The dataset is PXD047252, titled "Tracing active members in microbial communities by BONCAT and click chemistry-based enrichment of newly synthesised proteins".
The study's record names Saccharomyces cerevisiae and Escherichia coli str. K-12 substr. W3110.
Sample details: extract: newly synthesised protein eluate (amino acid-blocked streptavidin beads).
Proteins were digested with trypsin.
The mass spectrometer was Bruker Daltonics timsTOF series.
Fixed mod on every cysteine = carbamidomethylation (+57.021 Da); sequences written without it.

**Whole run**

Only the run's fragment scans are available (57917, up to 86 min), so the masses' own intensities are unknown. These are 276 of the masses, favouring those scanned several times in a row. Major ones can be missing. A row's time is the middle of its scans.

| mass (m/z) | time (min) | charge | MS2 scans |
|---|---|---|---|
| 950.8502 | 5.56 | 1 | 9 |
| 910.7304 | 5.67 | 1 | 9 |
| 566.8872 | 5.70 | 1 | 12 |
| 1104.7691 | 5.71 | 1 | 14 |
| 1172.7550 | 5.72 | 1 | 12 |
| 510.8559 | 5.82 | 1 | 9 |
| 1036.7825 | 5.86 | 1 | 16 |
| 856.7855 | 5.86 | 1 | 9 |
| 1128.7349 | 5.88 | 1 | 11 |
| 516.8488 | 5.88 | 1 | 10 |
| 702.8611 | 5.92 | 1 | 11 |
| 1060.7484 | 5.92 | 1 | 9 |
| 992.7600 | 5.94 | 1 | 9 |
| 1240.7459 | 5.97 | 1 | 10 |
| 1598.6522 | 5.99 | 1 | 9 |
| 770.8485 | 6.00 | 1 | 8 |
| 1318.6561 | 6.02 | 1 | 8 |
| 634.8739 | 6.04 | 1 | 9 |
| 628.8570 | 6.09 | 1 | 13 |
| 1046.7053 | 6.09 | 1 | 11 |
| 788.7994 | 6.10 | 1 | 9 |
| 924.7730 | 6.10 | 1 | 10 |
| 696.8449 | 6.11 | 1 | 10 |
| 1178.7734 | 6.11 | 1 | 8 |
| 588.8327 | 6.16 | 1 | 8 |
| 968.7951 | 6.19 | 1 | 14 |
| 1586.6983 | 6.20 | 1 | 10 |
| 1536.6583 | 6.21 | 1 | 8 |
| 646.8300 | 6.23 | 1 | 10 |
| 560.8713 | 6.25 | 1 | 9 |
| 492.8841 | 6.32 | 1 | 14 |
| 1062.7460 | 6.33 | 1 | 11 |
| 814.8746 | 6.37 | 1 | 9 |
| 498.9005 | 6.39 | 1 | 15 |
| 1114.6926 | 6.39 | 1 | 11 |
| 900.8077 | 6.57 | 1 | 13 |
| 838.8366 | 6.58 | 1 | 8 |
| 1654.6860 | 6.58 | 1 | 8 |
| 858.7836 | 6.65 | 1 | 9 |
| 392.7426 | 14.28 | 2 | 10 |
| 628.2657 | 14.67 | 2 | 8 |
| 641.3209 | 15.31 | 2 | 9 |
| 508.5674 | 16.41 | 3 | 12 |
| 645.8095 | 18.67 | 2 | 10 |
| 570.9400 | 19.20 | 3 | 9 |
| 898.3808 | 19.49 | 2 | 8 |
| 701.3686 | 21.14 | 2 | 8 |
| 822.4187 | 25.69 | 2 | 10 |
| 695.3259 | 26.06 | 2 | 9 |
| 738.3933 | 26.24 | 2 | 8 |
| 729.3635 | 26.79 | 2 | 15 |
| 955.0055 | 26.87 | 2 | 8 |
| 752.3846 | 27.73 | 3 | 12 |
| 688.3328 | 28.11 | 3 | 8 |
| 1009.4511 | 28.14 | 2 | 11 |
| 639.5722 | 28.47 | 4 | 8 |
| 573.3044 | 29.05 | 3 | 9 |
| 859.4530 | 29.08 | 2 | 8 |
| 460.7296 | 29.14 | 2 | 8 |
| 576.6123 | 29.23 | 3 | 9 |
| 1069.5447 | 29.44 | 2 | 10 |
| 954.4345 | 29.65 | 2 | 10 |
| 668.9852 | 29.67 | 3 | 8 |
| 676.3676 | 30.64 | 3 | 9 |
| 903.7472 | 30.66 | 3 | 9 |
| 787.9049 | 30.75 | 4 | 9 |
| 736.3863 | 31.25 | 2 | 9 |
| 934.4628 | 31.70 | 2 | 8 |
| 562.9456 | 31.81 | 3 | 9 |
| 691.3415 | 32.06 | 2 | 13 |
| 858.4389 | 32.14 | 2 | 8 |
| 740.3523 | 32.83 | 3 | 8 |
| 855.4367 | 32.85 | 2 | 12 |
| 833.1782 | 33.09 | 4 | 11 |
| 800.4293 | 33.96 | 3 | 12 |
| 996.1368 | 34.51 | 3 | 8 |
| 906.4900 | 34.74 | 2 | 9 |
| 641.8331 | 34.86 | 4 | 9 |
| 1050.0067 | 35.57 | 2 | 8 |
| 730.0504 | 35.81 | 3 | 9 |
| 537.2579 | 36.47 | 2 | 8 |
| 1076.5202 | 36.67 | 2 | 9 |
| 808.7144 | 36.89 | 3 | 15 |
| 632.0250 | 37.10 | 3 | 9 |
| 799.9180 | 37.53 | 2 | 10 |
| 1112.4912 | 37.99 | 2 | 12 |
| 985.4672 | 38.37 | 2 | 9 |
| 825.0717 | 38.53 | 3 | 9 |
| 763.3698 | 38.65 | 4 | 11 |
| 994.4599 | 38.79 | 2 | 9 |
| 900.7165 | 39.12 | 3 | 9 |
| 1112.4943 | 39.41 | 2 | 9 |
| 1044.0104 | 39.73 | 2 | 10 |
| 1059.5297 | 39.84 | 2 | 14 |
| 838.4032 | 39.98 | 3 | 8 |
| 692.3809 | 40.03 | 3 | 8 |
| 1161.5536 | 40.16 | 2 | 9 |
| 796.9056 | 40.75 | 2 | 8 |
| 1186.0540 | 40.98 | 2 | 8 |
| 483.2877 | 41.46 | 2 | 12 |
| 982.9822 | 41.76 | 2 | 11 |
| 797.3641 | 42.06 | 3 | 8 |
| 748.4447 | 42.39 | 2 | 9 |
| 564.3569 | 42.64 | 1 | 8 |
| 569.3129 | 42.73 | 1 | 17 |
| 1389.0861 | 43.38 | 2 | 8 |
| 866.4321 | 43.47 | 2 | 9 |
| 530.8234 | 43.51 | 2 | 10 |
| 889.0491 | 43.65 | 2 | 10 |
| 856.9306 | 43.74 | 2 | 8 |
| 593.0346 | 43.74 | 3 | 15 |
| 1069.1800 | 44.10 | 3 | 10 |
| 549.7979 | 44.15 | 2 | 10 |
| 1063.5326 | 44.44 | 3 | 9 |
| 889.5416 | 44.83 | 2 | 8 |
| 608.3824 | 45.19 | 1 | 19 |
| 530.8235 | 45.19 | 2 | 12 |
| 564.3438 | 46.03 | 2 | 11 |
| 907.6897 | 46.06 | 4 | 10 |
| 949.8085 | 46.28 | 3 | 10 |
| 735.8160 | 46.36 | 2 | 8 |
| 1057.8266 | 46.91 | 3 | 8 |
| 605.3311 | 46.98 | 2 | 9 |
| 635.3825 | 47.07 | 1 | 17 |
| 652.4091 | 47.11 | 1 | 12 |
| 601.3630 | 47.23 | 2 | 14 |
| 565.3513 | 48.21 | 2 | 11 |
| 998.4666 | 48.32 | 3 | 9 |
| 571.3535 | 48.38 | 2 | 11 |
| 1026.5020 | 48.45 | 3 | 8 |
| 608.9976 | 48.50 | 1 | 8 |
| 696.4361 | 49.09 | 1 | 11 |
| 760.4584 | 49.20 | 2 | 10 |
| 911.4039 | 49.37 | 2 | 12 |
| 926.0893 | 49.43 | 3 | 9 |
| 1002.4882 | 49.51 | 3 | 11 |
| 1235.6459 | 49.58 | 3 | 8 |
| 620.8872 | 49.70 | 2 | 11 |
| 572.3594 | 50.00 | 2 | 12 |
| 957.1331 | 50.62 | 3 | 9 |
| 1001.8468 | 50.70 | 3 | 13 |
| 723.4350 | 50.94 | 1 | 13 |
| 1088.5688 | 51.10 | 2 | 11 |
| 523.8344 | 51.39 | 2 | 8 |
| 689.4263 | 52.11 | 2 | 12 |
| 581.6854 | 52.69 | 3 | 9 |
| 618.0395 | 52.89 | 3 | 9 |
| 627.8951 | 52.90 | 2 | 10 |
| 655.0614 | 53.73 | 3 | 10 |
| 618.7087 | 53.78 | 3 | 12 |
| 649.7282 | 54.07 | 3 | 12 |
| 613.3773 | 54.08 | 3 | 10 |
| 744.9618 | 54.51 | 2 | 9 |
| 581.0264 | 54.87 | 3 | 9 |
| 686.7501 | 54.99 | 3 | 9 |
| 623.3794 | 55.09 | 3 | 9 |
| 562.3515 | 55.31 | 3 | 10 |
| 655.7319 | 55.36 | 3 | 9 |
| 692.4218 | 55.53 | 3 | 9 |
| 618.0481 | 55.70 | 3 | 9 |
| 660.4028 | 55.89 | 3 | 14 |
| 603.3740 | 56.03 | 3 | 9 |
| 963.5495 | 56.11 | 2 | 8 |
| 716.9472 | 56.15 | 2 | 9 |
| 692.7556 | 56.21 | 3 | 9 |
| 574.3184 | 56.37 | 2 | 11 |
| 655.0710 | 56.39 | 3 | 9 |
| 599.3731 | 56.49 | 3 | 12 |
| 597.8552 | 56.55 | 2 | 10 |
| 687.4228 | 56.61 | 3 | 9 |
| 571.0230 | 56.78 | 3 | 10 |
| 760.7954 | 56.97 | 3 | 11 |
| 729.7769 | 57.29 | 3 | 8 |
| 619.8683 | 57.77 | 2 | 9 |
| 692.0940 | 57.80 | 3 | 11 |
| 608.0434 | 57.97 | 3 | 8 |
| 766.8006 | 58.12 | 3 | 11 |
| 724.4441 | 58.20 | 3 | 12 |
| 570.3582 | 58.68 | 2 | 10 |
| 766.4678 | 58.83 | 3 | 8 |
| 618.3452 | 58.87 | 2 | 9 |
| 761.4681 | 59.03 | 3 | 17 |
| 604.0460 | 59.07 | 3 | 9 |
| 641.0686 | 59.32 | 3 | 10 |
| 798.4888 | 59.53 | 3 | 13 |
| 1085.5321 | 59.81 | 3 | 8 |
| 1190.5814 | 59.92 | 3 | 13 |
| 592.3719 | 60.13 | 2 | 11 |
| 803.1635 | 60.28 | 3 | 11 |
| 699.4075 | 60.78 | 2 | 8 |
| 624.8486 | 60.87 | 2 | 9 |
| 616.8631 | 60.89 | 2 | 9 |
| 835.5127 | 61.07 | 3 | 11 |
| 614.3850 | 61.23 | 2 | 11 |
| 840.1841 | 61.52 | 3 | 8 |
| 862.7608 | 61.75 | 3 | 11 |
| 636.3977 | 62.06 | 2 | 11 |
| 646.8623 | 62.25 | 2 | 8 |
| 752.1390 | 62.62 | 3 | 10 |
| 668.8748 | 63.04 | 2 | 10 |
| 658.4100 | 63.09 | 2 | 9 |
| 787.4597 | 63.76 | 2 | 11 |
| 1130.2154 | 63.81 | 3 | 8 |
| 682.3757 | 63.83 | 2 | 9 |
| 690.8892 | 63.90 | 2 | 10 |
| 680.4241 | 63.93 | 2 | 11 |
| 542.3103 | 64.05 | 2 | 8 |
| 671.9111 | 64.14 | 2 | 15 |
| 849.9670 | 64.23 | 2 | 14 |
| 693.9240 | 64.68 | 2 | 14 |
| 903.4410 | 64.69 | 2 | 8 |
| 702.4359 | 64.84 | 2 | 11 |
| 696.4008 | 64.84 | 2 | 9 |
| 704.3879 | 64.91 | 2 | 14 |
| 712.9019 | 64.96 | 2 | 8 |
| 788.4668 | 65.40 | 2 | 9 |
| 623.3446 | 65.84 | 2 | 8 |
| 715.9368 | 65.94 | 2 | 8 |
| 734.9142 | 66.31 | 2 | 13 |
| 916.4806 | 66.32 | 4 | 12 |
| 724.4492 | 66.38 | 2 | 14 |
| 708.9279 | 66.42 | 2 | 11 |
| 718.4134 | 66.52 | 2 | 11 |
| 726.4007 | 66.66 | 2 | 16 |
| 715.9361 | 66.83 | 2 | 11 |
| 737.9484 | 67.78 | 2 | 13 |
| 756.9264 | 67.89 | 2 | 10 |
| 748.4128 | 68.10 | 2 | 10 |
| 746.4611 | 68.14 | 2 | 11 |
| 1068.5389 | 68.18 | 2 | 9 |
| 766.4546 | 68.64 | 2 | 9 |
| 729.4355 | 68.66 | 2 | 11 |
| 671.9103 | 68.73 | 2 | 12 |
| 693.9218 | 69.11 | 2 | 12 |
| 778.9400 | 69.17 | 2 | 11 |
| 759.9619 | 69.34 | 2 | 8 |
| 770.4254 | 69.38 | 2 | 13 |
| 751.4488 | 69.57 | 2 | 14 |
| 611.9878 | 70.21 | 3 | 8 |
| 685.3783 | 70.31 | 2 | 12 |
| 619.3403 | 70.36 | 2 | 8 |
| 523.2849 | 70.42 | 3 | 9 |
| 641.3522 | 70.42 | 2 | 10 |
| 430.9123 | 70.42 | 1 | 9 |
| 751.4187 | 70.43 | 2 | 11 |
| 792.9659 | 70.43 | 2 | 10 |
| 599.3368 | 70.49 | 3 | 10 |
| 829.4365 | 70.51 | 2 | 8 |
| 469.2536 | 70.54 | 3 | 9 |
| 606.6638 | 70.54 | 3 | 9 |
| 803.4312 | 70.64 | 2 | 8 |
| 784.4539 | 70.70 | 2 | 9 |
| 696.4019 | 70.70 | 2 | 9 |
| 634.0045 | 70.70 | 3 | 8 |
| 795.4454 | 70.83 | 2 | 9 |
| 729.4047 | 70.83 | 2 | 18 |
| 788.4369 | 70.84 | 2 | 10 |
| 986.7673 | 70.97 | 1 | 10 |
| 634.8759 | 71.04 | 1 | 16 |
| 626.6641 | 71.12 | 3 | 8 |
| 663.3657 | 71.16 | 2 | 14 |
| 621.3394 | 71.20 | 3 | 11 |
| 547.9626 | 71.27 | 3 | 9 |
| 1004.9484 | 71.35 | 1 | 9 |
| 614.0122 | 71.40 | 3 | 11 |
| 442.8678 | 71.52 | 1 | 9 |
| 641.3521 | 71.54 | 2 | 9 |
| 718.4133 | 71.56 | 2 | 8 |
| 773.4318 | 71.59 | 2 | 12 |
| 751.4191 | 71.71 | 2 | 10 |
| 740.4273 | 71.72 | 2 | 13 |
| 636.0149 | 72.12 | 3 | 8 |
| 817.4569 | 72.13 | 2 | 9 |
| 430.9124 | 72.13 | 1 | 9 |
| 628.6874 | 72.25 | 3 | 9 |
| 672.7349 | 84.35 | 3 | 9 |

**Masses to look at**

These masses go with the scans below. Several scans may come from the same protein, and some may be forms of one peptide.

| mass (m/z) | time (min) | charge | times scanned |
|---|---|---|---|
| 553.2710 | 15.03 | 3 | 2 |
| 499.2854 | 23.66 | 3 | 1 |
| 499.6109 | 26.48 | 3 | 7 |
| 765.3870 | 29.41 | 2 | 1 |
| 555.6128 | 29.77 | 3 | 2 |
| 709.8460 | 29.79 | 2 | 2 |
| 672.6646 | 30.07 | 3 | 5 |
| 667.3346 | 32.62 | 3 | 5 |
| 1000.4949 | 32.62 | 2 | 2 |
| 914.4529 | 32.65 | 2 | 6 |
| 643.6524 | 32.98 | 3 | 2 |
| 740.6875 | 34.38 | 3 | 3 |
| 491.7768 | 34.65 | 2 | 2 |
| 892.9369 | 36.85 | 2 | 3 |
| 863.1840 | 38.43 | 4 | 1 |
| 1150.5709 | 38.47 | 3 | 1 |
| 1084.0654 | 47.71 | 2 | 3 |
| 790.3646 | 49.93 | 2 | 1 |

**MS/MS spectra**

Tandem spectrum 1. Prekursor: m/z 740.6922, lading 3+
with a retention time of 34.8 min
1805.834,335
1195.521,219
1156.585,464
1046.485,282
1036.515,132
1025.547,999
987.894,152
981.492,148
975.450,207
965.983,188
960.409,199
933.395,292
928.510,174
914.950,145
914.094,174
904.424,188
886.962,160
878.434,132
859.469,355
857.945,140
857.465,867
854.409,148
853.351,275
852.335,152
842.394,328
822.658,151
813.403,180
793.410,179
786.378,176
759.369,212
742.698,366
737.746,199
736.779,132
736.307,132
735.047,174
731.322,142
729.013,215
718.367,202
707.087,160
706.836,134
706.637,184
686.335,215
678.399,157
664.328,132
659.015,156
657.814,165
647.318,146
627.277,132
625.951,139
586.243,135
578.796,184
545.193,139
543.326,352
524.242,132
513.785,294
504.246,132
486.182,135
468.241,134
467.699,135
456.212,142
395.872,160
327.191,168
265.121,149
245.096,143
Fragment assignments: 578.796 (y10++); 647.318 (y5); 852.335 (b8); 857.465 (y7); 933.395 (b9-H2O); 1025.547 (y9); 1046.485 (b10-H2O); 1156.585 (y10); 1195.521 (b11)
Matches: {"GYATNETDVLMPAPITYAHR": 0.90}
Source protein: S-adenosylmethionine synthase (metK, P0A819)

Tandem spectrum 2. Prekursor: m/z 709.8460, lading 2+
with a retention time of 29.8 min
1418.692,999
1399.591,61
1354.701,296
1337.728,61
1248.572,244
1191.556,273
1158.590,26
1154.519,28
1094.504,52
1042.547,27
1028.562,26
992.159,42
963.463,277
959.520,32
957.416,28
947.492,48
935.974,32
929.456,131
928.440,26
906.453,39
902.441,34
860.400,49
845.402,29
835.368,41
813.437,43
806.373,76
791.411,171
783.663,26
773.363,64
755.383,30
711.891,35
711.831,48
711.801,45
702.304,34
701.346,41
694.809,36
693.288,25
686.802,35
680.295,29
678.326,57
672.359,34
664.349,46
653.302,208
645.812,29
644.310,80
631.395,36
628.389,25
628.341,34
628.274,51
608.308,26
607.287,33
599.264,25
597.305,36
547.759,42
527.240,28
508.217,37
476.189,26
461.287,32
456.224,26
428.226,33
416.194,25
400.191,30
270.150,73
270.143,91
Fragment assignments: 456.224 (b5); 461.287 (y4); 547.759 (y10++); 628.274 (b7); 631.395 (y6); 644.310 (y13-H2O++); 653.302 (y13++); 701.346 (prec-NH3++); 791.411 (y7); 906.453 (y8); 963.463 (y9); 1094.504 (y10); 1191.556 (y11); 1248.572 (y12); 1418.692 (prec)
Matches: {"IGGPMGDCGLTGRK": 0.99}
Source protein: S-adenosylmethionine synthase (metK, P0A819)

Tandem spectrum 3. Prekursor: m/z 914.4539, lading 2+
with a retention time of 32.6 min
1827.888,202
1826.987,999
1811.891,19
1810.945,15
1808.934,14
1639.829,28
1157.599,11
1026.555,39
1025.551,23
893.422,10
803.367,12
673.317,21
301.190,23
Fragment assignments: 803.367 (b7); 1025.551 (y9)
Matches: {"NETDVLMPAPITYAHR": 0.50, "another sequence or form": 0.50}
Source protein: S-adenosylmethionine synthase (metK, P0A819), if the peptide is right

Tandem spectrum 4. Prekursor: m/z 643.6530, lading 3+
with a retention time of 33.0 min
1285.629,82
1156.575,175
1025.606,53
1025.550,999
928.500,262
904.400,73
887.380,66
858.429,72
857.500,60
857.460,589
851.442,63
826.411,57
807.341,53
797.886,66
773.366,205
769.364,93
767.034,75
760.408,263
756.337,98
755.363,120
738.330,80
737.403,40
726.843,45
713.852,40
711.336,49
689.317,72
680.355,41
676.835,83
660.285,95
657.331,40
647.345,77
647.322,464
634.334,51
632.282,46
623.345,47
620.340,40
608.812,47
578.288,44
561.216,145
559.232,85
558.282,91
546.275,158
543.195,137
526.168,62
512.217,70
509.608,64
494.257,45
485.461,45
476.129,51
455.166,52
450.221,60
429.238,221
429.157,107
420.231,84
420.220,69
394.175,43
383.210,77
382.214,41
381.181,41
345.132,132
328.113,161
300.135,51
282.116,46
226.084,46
Compared with scan 1, the neutral mass is about 291.12 Da lighter. Shared peaks include that scan's y5, y7, y9 and y10. Moved by the same mass: scan 1's b8 to 561.216 (b5 here), b11 to 904.400 (b8 here).
Fragment assignments: 300.135 (MPA internal); 328.113 (b3-NH3); 383.210 (y3); 420.231 (y7-H2O++); 429.157 (b4-NH3); 429.238 (y7++); 543.195 (b5-H2O); 546.275 (y4); 561.216 (b5); 632.282 (a6); 647.322 (y5); 660.285 (b6); 755.363 (b7-H2O); 756.337 (b7-NH3); 760.408 (y6); 773.366 (b7); 857.460 (y7); 887.380 (b8-NH3); 904.400 (b8); 928.500 (y8); 1025.550 (y9); 1156.575 (y10)
Matches: {"TNETDVLMPAPITYAHR": 0.99}
Source protein: S-adenosylmethionine synthase (metK, P0A819)

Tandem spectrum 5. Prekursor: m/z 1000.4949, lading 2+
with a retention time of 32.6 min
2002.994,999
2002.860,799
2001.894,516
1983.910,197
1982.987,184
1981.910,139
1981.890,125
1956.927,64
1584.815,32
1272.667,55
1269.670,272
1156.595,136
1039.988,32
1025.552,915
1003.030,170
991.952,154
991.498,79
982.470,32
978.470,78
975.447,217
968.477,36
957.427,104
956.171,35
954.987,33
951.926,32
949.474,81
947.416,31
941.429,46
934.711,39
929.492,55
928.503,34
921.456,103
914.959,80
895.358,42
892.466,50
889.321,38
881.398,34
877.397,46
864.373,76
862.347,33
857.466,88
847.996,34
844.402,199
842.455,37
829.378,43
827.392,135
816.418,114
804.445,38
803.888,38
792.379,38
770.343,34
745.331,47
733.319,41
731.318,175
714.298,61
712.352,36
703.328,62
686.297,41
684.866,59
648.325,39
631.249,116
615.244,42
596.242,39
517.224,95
Against scan 4, the neutral mass is about 71.04 Da heavier. The peaks in common include scan 4's y7, y8, y9 and y10. Moved by the same mass: scan 4's b6 to 731.318 (b7 here), b7 to 844.402 (b8 here), b8 to 975.447 (b9 here).
Fragment assignments: 517.224 (b5); 684.866 (y12++); 703.328 (a7); 714.298 (b7-NH3); 731.318 (b7); 827.392 (b8-NH3); 844.402 (b8); 857.466 (y7); 928.503 (y8); 957.427 (b9-H2O); 975.447 (b9); 991.498 (prec-H2O++); 1025.552 (y9); 1156.595 (y10); 1269.670 (y11); 1584.815 (y14)
Matches: {"ATNETDVLMPAPITYAHR": 0.90}
Source protein: S-adenosylmethionine synthase (metK, P0A819)

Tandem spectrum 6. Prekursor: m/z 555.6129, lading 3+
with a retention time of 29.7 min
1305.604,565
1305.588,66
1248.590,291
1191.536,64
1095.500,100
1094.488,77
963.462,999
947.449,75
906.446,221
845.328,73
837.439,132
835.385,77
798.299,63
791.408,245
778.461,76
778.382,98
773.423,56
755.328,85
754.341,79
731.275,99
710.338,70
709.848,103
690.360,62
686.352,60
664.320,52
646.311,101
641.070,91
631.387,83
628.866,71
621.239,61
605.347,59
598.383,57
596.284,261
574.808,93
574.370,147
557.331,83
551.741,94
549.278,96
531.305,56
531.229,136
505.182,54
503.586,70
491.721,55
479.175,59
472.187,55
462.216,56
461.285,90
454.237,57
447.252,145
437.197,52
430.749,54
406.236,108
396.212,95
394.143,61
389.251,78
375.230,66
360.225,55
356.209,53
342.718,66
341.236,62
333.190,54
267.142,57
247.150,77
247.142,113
Compared with scan 2, the neutral mass is about 246.14 Da heavier. Recurring here: that scan's y4, y6, y7, y8, y9, y10 and y12.
Fragment assignments: 247.142 (b2); 360.225 (b3); 396.212 (y7++); 461.285 (y4); 557.331 (y5-NH3); 574.370 (y5); 596.284 (y11++); 631.387 (y6); 709.848 (y14++); 773.423 (y7-H2O); 791.408 (y7); 906.446 (y8); 963.462 (y9); 1094.488 (y10); 1095.500 (y10 isotope); 1248.590 (y12); 1305.604 (b13)
Matches: {"FVIGGPMGDCGLTGRK": 0.99}
Source protein: S-adenosylmethionine synthase (metK, P0A819)

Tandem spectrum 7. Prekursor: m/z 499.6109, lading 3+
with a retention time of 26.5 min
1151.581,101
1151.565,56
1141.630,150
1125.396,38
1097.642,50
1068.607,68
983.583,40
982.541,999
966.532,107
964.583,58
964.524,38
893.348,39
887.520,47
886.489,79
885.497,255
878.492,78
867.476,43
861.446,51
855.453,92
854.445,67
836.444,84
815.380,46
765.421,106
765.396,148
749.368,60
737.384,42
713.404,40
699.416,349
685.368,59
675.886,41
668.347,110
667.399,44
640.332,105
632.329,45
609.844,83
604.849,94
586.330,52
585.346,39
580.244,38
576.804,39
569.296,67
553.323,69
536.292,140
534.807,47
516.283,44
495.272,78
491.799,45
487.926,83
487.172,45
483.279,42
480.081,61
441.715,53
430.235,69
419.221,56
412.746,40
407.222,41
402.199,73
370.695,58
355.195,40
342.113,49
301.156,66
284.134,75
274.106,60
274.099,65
Fragment assignments: 274.106 (N(deam)GT internal); 301.156 (b3); 402.199 (b4); 430.235 (y4); 553.323 (PWLR internal); 569.296 (y5-NH3); 586.330 (y5); 640.332 (b11++); 699.416 (y6); 867.476 (y7-H2O); 885.497 (y7); 964.524 (y8-H2O); 982.541 (y8)
Matches: {"KN(deam)GTLPWLRPDAK": 0.50, "another sequence or form": 0.50}
Source protein: S-adenosylmethionine synthase (metK, P0A819), if the peptide is right

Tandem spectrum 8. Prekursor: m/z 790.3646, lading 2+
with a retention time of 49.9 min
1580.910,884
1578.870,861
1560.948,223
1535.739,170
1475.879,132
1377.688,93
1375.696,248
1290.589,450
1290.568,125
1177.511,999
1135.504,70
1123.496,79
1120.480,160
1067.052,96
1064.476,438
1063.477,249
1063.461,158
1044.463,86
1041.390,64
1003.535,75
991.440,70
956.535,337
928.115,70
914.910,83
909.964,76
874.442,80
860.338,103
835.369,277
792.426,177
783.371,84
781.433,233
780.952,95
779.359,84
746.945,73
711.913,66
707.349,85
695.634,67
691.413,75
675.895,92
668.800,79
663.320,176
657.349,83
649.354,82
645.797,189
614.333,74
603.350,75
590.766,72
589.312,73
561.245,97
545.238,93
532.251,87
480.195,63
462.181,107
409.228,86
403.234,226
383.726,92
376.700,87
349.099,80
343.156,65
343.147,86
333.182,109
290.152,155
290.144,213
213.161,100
Fragment assignments: 290.152 (b2); 333.182 (y3); 403.234 (b3); 614.333 (b6); 645.797 (y13++); 663.320 (y6); 835.369 (y8); 1063.461 (y10); 1120.480 (y11); 1177.511 (y12); 1290.589 (y13)
Matches: {"(carb)-FVIGGPMGDCGLTGR": 0.85, "another sequence or form": 0.15}
Source protein: S-adenosylmethionine synthase (metK, P0A819)

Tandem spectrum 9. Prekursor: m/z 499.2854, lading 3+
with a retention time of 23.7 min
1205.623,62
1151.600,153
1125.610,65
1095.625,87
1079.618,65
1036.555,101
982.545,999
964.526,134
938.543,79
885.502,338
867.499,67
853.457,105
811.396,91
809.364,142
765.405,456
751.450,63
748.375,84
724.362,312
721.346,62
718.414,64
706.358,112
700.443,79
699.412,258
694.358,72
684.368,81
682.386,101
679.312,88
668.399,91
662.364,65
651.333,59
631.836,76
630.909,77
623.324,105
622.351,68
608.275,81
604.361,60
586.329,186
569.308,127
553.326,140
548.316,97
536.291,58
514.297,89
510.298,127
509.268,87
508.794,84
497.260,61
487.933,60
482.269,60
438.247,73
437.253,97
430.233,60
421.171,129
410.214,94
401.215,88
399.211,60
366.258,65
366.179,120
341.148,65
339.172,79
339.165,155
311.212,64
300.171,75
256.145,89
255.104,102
Fragment assignments: 300.171 (b3); 399.211 (b7++); 401.215 (b4); 430.233 (y4); 482.269 (LRPD internal); 514.297 (b5); 548.316 (y9++); 553.326 (PWLR internal); 569.308 (y5-NH3); 586.329 (y5); 682.386 (y6-NH3); 684.368 (y12++); 699.412 (y6); 765.405 (PWLRPD internal); 867.499 (y7-H2O); 885.502 (y7); 964.526 (y8-H2O); 982.545 (y8); 1095.625 (y9)
Matches: {"KNGTLPWLRPDAK": 0.99}
Source protein: S-adenosylmethionine synthase (metK, P0A819)

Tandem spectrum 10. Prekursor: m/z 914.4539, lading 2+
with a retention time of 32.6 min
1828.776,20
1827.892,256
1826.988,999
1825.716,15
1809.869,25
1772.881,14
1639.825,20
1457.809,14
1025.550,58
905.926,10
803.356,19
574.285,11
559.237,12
Compared with scan 4, this peptide measures about 101.04 Da lighter. The peaks in common include scan 4's y9. Moved by the same mass: that scan's b6 to 559.237 (b5 here), b8 to 803.356 (b7 here).
Fragment assignments: 559.237 (b5); 803.356 (b7); 905.926 (prec-NH3++); 1025.550 (y9)
Matches: {"NETDVLMPAPITYAHR": 0.60, "another sequence or form": 0.40}
Source protein: S-adenosylmethionine synthase (metK, P0A819), if the peptide is right

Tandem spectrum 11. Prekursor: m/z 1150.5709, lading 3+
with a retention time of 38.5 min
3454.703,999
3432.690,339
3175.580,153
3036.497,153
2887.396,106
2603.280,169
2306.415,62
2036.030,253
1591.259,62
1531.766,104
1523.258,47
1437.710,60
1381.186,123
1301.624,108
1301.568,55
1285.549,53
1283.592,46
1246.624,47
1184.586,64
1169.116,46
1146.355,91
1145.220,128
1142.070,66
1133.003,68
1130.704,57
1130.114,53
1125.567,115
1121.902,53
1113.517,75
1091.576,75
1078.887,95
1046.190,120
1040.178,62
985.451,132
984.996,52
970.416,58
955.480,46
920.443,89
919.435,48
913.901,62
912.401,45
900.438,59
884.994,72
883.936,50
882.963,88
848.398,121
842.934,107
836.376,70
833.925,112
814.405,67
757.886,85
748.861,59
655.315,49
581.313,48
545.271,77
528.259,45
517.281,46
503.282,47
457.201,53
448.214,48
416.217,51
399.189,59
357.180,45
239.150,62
Fragment assignments: 399.189 (b4-NH3); 416.217 (b4); 503.282 (y4); 545.271 (b5-H2O); 748.861 (y13-NH3++); 833.925 (y15-NH3++); 848.398 (y7); 883.936 (b16++); 919.435 (b17++); 984.996 (y18++); 985.451 (y8); 1113.517 (y9); 1169.116 (b22++); 1283.592 (y11-H2O); 2036.030 (b19); 2887.396 (y26); 3175.580 (b29)
Matches: {"SQVTFQYDDGKIVGIDAVVLSTQHSEEIDQK": 0.90}
Source protein: S-adenosylmethionine synthase (metK, P0A819)

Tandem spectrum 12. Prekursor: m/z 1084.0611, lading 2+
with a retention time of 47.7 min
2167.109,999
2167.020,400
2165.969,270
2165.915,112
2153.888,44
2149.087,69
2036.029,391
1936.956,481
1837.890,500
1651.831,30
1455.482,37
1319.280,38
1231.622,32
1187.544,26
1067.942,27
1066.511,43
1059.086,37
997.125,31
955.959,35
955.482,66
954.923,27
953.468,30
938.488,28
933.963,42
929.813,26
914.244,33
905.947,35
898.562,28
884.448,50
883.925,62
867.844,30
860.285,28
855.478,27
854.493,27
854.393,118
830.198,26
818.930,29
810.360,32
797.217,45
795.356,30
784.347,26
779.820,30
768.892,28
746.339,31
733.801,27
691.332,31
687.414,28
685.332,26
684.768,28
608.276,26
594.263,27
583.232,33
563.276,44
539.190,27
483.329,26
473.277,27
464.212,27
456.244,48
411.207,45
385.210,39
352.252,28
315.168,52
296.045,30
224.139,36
Fragment assignments: 315.168 (b3); 563.276 (b5); 691.332 (b6); 854.393 (b7); 883.925 (b16++); 898.562 (y9); 1651.831 (b15); 1837.890 (b17); 1936.956 (b18); 2036.029 (b19); 2167.109 (prec)
Matches: {"SQVTFQYDDGKIVGIDAVVL": 0.98}
Source protein: S-adenosylmethionine synthase (metK, P0A819)

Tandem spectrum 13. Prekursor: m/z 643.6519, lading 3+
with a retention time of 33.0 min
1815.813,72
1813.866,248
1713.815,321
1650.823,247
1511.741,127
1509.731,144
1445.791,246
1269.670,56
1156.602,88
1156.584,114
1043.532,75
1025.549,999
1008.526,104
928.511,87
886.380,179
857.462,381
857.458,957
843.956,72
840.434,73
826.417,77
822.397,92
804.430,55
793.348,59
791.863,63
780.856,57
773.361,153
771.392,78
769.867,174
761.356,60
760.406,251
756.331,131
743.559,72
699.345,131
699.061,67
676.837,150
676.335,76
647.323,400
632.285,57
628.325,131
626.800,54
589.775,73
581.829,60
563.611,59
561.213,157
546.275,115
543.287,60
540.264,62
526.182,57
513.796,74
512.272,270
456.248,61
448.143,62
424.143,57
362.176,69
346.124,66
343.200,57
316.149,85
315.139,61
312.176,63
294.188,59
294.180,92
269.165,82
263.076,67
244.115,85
The same precursor as scan 4 and at about the same time. The peaks in common include scan 4's b5, b7, y4, y5, y6, y7 and y9.
Fragment assignments: 312.176 (y2); 316.149 (TDV internal); 346.124 (ETD internal); 546.275 (y4); 561.213 (b5); 647.323 (y5); 756.331 (b7-NH3); 760.406 (y6); 773.361 (b7); 840.434 (y7-NH3); 857.462 (y7); 1008.526 (y9-NH3); 1025.549 (y9); 1269.670 (y11)
Matches: {"TNETDVLMPAPITYAHR": 0.99}
Source protein: S-adenosylmethionine synthase (metK, P0A819)

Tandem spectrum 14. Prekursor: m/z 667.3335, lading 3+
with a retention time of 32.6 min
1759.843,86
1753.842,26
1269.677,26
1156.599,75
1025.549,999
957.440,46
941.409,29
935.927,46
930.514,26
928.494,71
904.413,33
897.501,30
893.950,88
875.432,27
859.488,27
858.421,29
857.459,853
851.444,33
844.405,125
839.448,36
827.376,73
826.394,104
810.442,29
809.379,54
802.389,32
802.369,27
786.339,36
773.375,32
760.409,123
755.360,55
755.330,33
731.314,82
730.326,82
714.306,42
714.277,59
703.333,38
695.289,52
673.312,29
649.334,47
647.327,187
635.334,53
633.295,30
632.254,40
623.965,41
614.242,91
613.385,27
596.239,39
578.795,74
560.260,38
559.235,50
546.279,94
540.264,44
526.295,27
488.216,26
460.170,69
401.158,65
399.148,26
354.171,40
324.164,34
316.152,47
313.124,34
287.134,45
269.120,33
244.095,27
The same neutral mass as scan 5, in a different charge state and at about the same time. The peaks in common include scan 5's b7, b8, y7, y8, y9, y10 and y11.
Fragment assignments: 269.120 (b3-H2O); 287.134 (b3); 324.164 (y5++); 399.148 (b4-NH3); 546.279 (y4); 578.795 (y10++); 614.242 (b6-H2O); 632.254 (b6); 635.334 (y11++); 647.327 (y5); 714.306 (b7-NH3); 731.314 (b7); 760.409 (y6); 826.394 (b8-H2O); 827.376 (b8-NH3); 839.448 (y7-H2O); 844.405 (b8); 857.459 (y7); 928.494 (y8); 957.440 (b9-H2O); 1025.549 (y9); 1156.599 (y10); 1269.677 (y11)
Matches: {"ATNETDVLMPAPITYAHR": 0.99}
Source protein: S-adenosylmethionine synthase (metK, P0A819)

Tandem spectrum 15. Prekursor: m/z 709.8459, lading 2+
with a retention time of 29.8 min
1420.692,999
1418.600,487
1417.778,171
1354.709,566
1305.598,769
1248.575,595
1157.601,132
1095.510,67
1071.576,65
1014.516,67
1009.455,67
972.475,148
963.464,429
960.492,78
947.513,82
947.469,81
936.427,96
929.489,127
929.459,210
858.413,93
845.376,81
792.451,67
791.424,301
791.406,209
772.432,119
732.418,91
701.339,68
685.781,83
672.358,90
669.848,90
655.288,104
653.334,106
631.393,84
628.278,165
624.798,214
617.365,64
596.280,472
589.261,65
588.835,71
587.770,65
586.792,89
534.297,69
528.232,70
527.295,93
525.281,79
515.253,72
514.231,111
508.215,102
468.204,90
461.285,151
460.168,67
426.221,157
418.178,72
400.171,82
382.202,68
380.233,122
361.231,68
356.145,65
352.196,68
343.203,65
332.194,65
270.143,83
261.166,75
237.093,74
Same precursor as scan 2 and at about the same time. The peaks in common include scan 2's b7, y4, y6, y7, y9 and y12.
Fragment assignments: 343.203 (y3-NH3); 461.285 (y4); 587.770 (y11-NH3++); 596.280 (y11++); 624.798 (y12++); 628.278 (b7); 631.393 (y6); 701.339 (prec-NH3++); 791.424 (y7); 963.464 (y9); 1248.575 (y12); 1305.598 (y13)
Matches: {"IGGPMGDCGLTGRK": 0.99}
Source protein: S-adenosylmethionine synthase (metK, P0A819)

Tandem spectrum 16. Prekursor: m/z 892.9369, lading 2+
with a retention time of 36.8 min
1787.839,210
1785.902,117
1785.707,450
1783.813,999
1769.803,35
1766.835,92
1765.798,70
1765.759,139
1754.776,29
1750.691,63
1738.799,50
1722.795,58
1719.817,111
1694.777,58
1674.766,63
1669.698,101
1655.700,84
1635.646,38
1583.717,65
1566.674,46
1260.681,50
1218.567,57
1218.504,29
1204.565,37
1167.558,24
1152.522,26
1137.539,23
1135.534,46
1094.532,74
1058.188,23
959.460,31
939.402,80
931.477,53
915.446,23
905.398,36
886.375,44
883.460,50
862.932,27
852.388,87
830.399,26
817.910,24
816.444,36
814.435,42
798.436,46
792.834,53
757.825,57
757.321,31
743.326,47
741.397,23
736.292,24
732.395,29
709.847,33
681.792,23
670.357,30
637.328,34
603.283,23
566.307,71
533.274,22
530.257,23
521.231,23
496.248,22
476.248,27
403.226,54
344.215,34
Fragment assignments: 403.226 (y4); 603.283 (y11-NH3++); 798.436 (y8-H2O); 816.444 (y8); 817.910 (b15-NH3++); 931.477 (y9); 1094.532 (y10); 1204.565 (y11-H2O)
Matches: {"SQVTFQYDDGKIVGID": 0.70, "another sequence or form": 0.30}
Source protein: S-adenosylmethionine synthase (metK, P0A819), if the peptide is right

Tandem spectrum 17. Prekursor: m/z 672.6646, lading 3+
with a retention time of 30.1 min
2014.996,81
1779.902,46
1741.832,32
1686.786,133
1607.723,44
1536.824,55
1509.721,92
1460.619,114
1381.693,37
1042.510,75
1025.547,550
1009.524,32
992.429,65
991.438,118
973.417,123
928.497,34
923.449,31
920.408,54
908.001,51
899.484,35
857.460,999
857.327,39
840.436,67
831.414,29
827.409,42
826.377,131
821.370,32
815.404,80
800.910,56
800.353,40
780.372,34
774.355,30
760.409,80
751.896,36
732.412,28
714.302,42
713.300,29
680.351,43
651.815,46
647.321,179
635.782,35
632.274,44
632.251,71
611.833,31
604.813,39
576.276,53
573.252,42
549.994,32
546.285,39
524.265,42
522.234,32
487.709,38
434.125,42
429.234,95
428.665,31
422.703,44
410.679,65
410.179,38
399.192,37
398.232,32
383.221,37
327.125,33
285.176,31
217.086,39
Compared with scan 14, the neutral mass is about 15.99 Da heavier. The peaks in common include that scan's b6, y5, y6, y7, y8 and y9.
Fragment assignments: 429.234 (y7++); 632.251 (b6); 647.321 (y5); 760.409 (y6); 800.910 (y14++); 840.436 (y7-NH3); 857.460 (y7); 928.497 (y8); 991.438 (b9); 1025.547 (y9); 1686.786 (b16-H2O); 1779.902 (y16-CH4SO)
Matches: {"ATNETDVLM(ox)PAPITYAHR": 0.99}
Source protein: S-adenosylmethionine synthase (metK, P0A819)

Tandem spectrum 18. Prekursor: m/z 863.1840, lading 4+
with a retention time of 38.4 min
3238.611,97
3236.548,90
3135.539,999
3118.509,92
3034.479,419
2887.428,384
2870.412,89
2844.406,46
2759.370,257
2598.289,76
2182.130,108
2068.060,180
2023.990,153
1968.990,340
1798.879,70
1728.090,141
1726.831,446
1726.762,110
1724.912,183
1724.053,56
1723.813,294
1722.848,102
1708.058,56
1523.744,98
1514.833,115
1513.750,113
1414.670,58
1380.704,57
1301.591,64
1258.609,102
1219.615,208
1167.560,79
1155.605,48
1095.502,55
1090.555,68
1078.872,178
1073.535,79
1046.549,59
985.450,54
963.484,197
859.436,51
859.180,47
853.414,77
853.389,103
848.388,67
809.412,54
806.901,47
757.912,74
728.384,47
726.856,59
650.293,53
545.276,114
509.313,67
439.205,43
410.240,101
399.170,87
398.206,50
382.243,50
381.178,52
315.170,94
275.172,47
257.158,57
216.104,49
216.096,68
The same neutral mass as scan 11, in a different charge state and at about the same time. Shared peaks include scan 11's y7, y8 and y26.
Fragment assignments: 216.096 (b2); 257.158 (y2-H2O); 275.172 (y2); 315.170 (b3); 398.206 (b4-H2O); 545.276 (b5-H2O); 806.901 (y14++); 809.412 (y29++++); 848.388 (y7); 985.450 (y8); 1078.872 (y29+++); 1095.502 (y9-H2O); 1301.591 (y11); 1414.670 (y12); 1513.750 (y13); 1798.879 (y16); 1968.990 (y18); 2068.060 (y19); 2759.370 (y25); 2870.412 (y26-NH3); 2887.428 (y26); 3034.479 (y27); 3118.509 (y28-NH3); 3135.539 (y28)
Matches: {"SQVTFQYDDGKIVGIDAVVLSTQHSEEIDQK": 0.99}
Source protein: S-adenosylmethionine synthase (metK, P0A819)

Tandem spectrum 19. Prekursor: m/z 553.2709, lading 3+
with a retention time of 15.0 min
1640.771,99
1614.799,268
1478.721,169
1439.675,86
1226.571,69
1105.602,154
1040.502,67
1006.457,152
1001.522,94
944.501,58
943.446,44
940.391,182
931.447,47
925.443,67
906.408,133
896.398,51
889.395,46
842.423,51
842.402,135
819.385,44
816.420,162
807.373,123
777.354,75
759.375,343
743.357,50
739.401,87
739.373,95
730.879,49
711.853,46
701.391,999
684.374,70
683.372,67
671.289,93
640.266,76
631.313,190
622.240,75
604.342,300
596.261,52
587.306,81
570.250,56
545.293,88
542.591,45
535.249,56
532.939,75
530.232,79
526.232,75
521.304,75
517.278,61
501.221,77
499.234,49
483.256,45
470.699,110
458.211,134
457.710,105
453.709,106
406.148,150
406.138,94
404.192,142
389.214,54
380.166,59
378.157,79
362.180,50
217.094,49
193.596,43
Fragment assignments: 389.214 (y3); 470.699 (b10-NH3++); 570.250 (b6); 587.306 (y5-NH3); 604.342 (y5); 683.372 (y6-H2O); 684.374 (y6-NH3); 701.391 (y6); 739.373 (y15++); 816.420 (y7); 842.402 (b9); 940.391 (b10-NH3); 944.501 (y8); 1001.522 (y9)
Matches: {"(carb)-HGGGAFSGKDPSKVDR": 0.75, "HGGGAFSGK(carb)DPSKVDR": 0.10, "another sequence or form": 0.15}
The peaks do not settle the modification site.
Source protein: S-adenosylmethionine synthase (metK, P0A819)

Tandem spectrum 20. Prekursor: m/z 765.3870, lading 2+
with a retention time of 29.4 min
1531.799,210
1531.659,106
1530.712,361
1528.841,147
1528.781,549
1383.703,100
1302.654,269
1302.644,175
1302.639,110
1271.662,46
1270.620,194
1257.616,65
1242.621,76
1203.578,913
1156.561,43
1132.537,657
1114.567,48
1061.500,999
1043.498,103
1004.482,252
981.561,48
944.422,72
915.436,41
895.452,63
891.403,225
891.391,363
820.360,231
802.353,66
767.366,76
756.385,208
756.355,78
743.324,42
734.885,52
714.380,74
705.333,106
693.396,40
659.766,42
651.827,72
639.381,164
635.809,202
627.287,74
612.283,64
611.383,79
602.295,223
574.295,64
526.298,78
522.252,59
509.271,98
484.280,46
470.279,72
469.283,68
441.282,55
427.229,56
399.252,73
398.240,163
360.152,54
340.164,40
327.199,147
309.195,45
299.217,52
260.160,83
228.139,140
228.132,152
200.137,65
Fragment assignments: 200.137 (a2); 228.132 (b2); 260.160 (y2); 309.195 (b3-H2O); 327.199 (b3); 398.240 (b4); 509.271 (b6-NH3); 522.252 (y9-H2O++); 526.298 (b6); 602.295 (y11++); 611.383 (a7); 635.809 (b12++); 639.381 (b7); 651.827 (y12++); 693.396 (b8-NH3); 705.333 (y5); 756.385 (prec-H2O++); 802.353 (y6-H2O); 820.360 (y6); 891.403 (y7); 1004.482 (y8); 1043.498 (y9-H2O); 1061.500 (y9); 1132.537 (y10); 1203.578 (y11); 1242.621 (a12); 1270.620 (b12); 1302.644 (y12); 1383.703 (b13)
Matches: {"NIVAAGLADRCEIQ": 0.99}
Source protein: S-adenosylmethionine synthase (metK, P0A819)

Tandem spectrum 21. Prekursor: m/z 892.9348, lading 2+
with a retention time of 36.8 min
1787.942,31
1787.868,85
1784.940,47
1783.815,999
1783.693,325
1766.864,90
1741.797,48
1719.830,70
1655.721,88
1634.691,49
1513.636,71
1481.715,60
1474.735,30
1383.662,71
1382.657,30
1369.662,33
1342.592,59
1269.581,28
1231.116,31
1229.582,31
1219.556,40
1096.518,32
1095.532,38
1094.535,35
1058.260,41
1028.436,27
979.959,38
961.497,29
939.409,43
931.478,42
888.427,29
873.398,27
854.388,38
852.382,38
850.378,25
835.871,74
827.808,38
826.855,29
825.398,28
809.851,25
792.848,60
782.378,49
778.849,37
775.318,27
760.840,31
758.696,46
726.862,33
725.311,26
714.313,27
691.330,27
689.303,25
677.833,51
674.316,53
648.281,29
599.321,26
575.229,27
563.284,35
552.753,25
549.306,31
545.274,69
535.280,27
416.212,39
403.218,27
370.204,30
Compared with scan 12, this peptide measures about 382.25 Da lighter. The peaks in common include that scan's b5, b6 and b7. Shifted by that mass: scan 12's b15 to 1269.581 (b11 here).
Fragment assignments: 403.218 (y4); 416.212 (b4); 545.274 (b5-H2O); 563.284 (b5); 674.316 (b6-NH3); 691.330 (b6); 726.862 (y13-H2O++); 854.388 (b7); 931.478 (y9); 1094.535 (y10); 1095.532 (y10 isotope); 1269.581 (b11); 1369.662 (y12); 1382.657 (b12); 1481.715 (b13)
Matches: {"SQVTFQYDDGKIVGID": 0.85, "another sequence or form": 0.15}
Source protein: S-adenosylmethionine synthase (metK, P0A819)

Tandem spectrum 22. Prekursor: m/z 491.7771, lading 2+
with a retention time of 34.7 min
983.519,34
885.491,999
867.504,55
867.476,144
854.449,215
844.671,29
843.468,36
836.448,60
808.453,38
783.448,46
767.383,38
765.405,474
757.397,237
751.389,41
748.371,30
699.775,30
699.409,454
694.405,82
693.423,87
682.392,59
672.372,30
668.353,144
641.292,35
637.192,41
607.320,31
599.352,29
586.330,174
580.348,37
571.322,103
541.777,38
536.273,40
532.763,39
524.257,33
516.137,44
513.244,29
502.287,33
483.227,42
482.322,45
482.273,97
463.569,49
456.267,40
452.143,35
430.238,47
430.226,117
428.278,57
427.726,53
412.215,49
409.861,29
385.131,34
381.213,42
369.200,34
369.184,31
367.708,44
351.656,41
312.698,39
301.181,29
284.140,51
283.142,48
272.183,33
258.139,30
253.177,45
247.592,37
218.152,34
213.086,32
Against scan 9, the neutral mass is about 513.29 Da lighter. The peaks in common include scan 9's y4, y5, y6 and y7.
Fragment assignments: 213.086 (PD internal); 218.152 (y2); 284.140 (b2); 412.215 (y4-H2O); 430.226 (y4); 482.273 (LRPD internal); 586.330 (y5); 682.392 (y6-NH3); 699.409 (y6); 748.371 (b6-NH3); 765.405 (b6); 836.448 (b7); 867.476 (y7-H2O); 885.491 (y7)
Matches: {"PWLRPDAK": 0.99}
Source protein: S-adenosylmethionine synthase (metK, P0A819)

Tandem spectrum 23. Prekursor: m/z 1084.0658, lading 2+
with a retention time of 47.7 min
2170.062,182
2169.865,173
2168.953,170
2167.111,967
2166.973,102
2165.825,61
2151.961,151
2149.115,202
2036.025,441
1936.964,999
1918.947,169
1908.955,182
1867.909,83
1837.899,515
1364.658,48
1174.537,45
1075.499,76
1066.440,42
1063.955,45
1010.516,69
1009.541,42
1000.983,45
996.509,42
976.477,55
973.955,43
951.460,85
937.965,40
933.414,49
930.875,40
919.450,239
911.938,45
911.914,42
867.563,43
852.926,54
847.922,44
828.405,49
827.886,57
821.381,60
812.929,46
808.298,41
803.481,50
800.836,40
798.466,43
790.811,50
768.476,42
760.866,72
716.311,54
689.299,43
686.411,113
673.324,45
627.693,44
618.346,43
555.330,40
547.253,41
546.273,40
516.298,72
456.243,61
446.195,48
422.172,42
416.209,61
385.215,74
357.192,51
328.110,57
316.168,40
Same precursor as scan 12 and at about the same time. Shared peaks include that scan's b17, b18 and b19.
Fragment assignments: 416.209 (b4); 516.298 (y5); 673.324 (b6-H2O); 686.411 (y7); 760.866 (b14-H2O++); 919.450 (b17++); 1066.440 (b9-H2O); 1364.658 (b12-H2O); 1837.899 (b17); 1908.955 (a18); 1918.947 (b18-H2O); 1936.964 (b18); 2036.025 (b19); 2167.111 (prec)
Matches: {"SQVTFQYDDGKIVGIDAVVL": 0.70, "another sequence or form": 0.30}
Source protein: S-adenosylmethionine synthase (metK, P0A819), if the peptide is right

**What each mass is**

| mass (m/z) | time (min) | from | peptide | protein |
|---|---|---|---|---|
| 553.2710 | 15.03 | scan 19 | (carb)-HGGGAFSGKDPSKVDR (site uncertain) | metK |
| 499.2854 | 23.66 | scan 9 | KNGTLPWLRPDAK | metK |
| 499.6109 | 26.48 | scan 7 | KN(deam)GTLPWLRPDAK (uncertain) | metK, if the peptide is right |
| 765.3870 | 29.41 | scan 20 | NIVAAGLADRCEIQ | metK |
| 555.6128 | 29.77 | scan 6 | FVIGGPMGDCGLTGRK | metK |
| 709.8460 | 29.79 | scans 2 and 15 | IGGPMGDCGLTGRK | metK |
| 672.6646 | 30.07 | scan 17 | ATNETDVLM(ox)PAPITYAHR | metK |
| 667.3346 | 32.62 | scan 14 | ATNETDVLMPAPITYAHR | metK |
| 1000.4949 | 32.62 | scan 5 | ATNETDVLMPAPITYAHR | metK |
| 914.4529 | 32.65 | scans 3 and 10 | NETDVLMPAPITYAHR (uncertain) | metK, if the peptide is right |
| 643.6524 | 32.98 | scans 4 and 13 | TNETDVLMPAPITYAHR | metK |
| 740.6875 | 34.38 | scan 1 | GYATNETDVLMPAPITYAHR | metK |
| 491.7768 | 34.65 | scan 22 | PWLRPDAK | metK |
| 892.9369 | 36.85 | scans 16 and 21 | SQVTFQYDDGKIVGID | metK |
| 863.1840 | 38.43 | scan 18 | SQVTFQYDDGKIVGIDAVVLSTQHSEEIDQK | metK |
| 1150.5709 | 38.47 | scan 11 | SQVTFQYDDGKIVGIDAVVLSTQHSEEIDQK | metK |
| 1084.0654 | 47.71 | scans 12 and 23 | SQVTFQYDDGKIVGIDAVVL | metK |
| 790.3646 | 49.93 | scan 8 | (carb)-FVIGGPMGDCGLTGR | metK |

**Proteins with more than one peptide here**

- Scans 1, 2, 4, 5, 6, 8, 9, 11, 12, 13, 14, 15, 17, 18, 19, 20, 21 and 22: 13 peptides of S-adenosylmethionine synthase (metK, P0A819). These scans cover residues 125-144, 154-197, 231-246, 258-273 and 285-298 of its 384 residues. Scans 3, 7, 10, 16 and 23 may belong here too.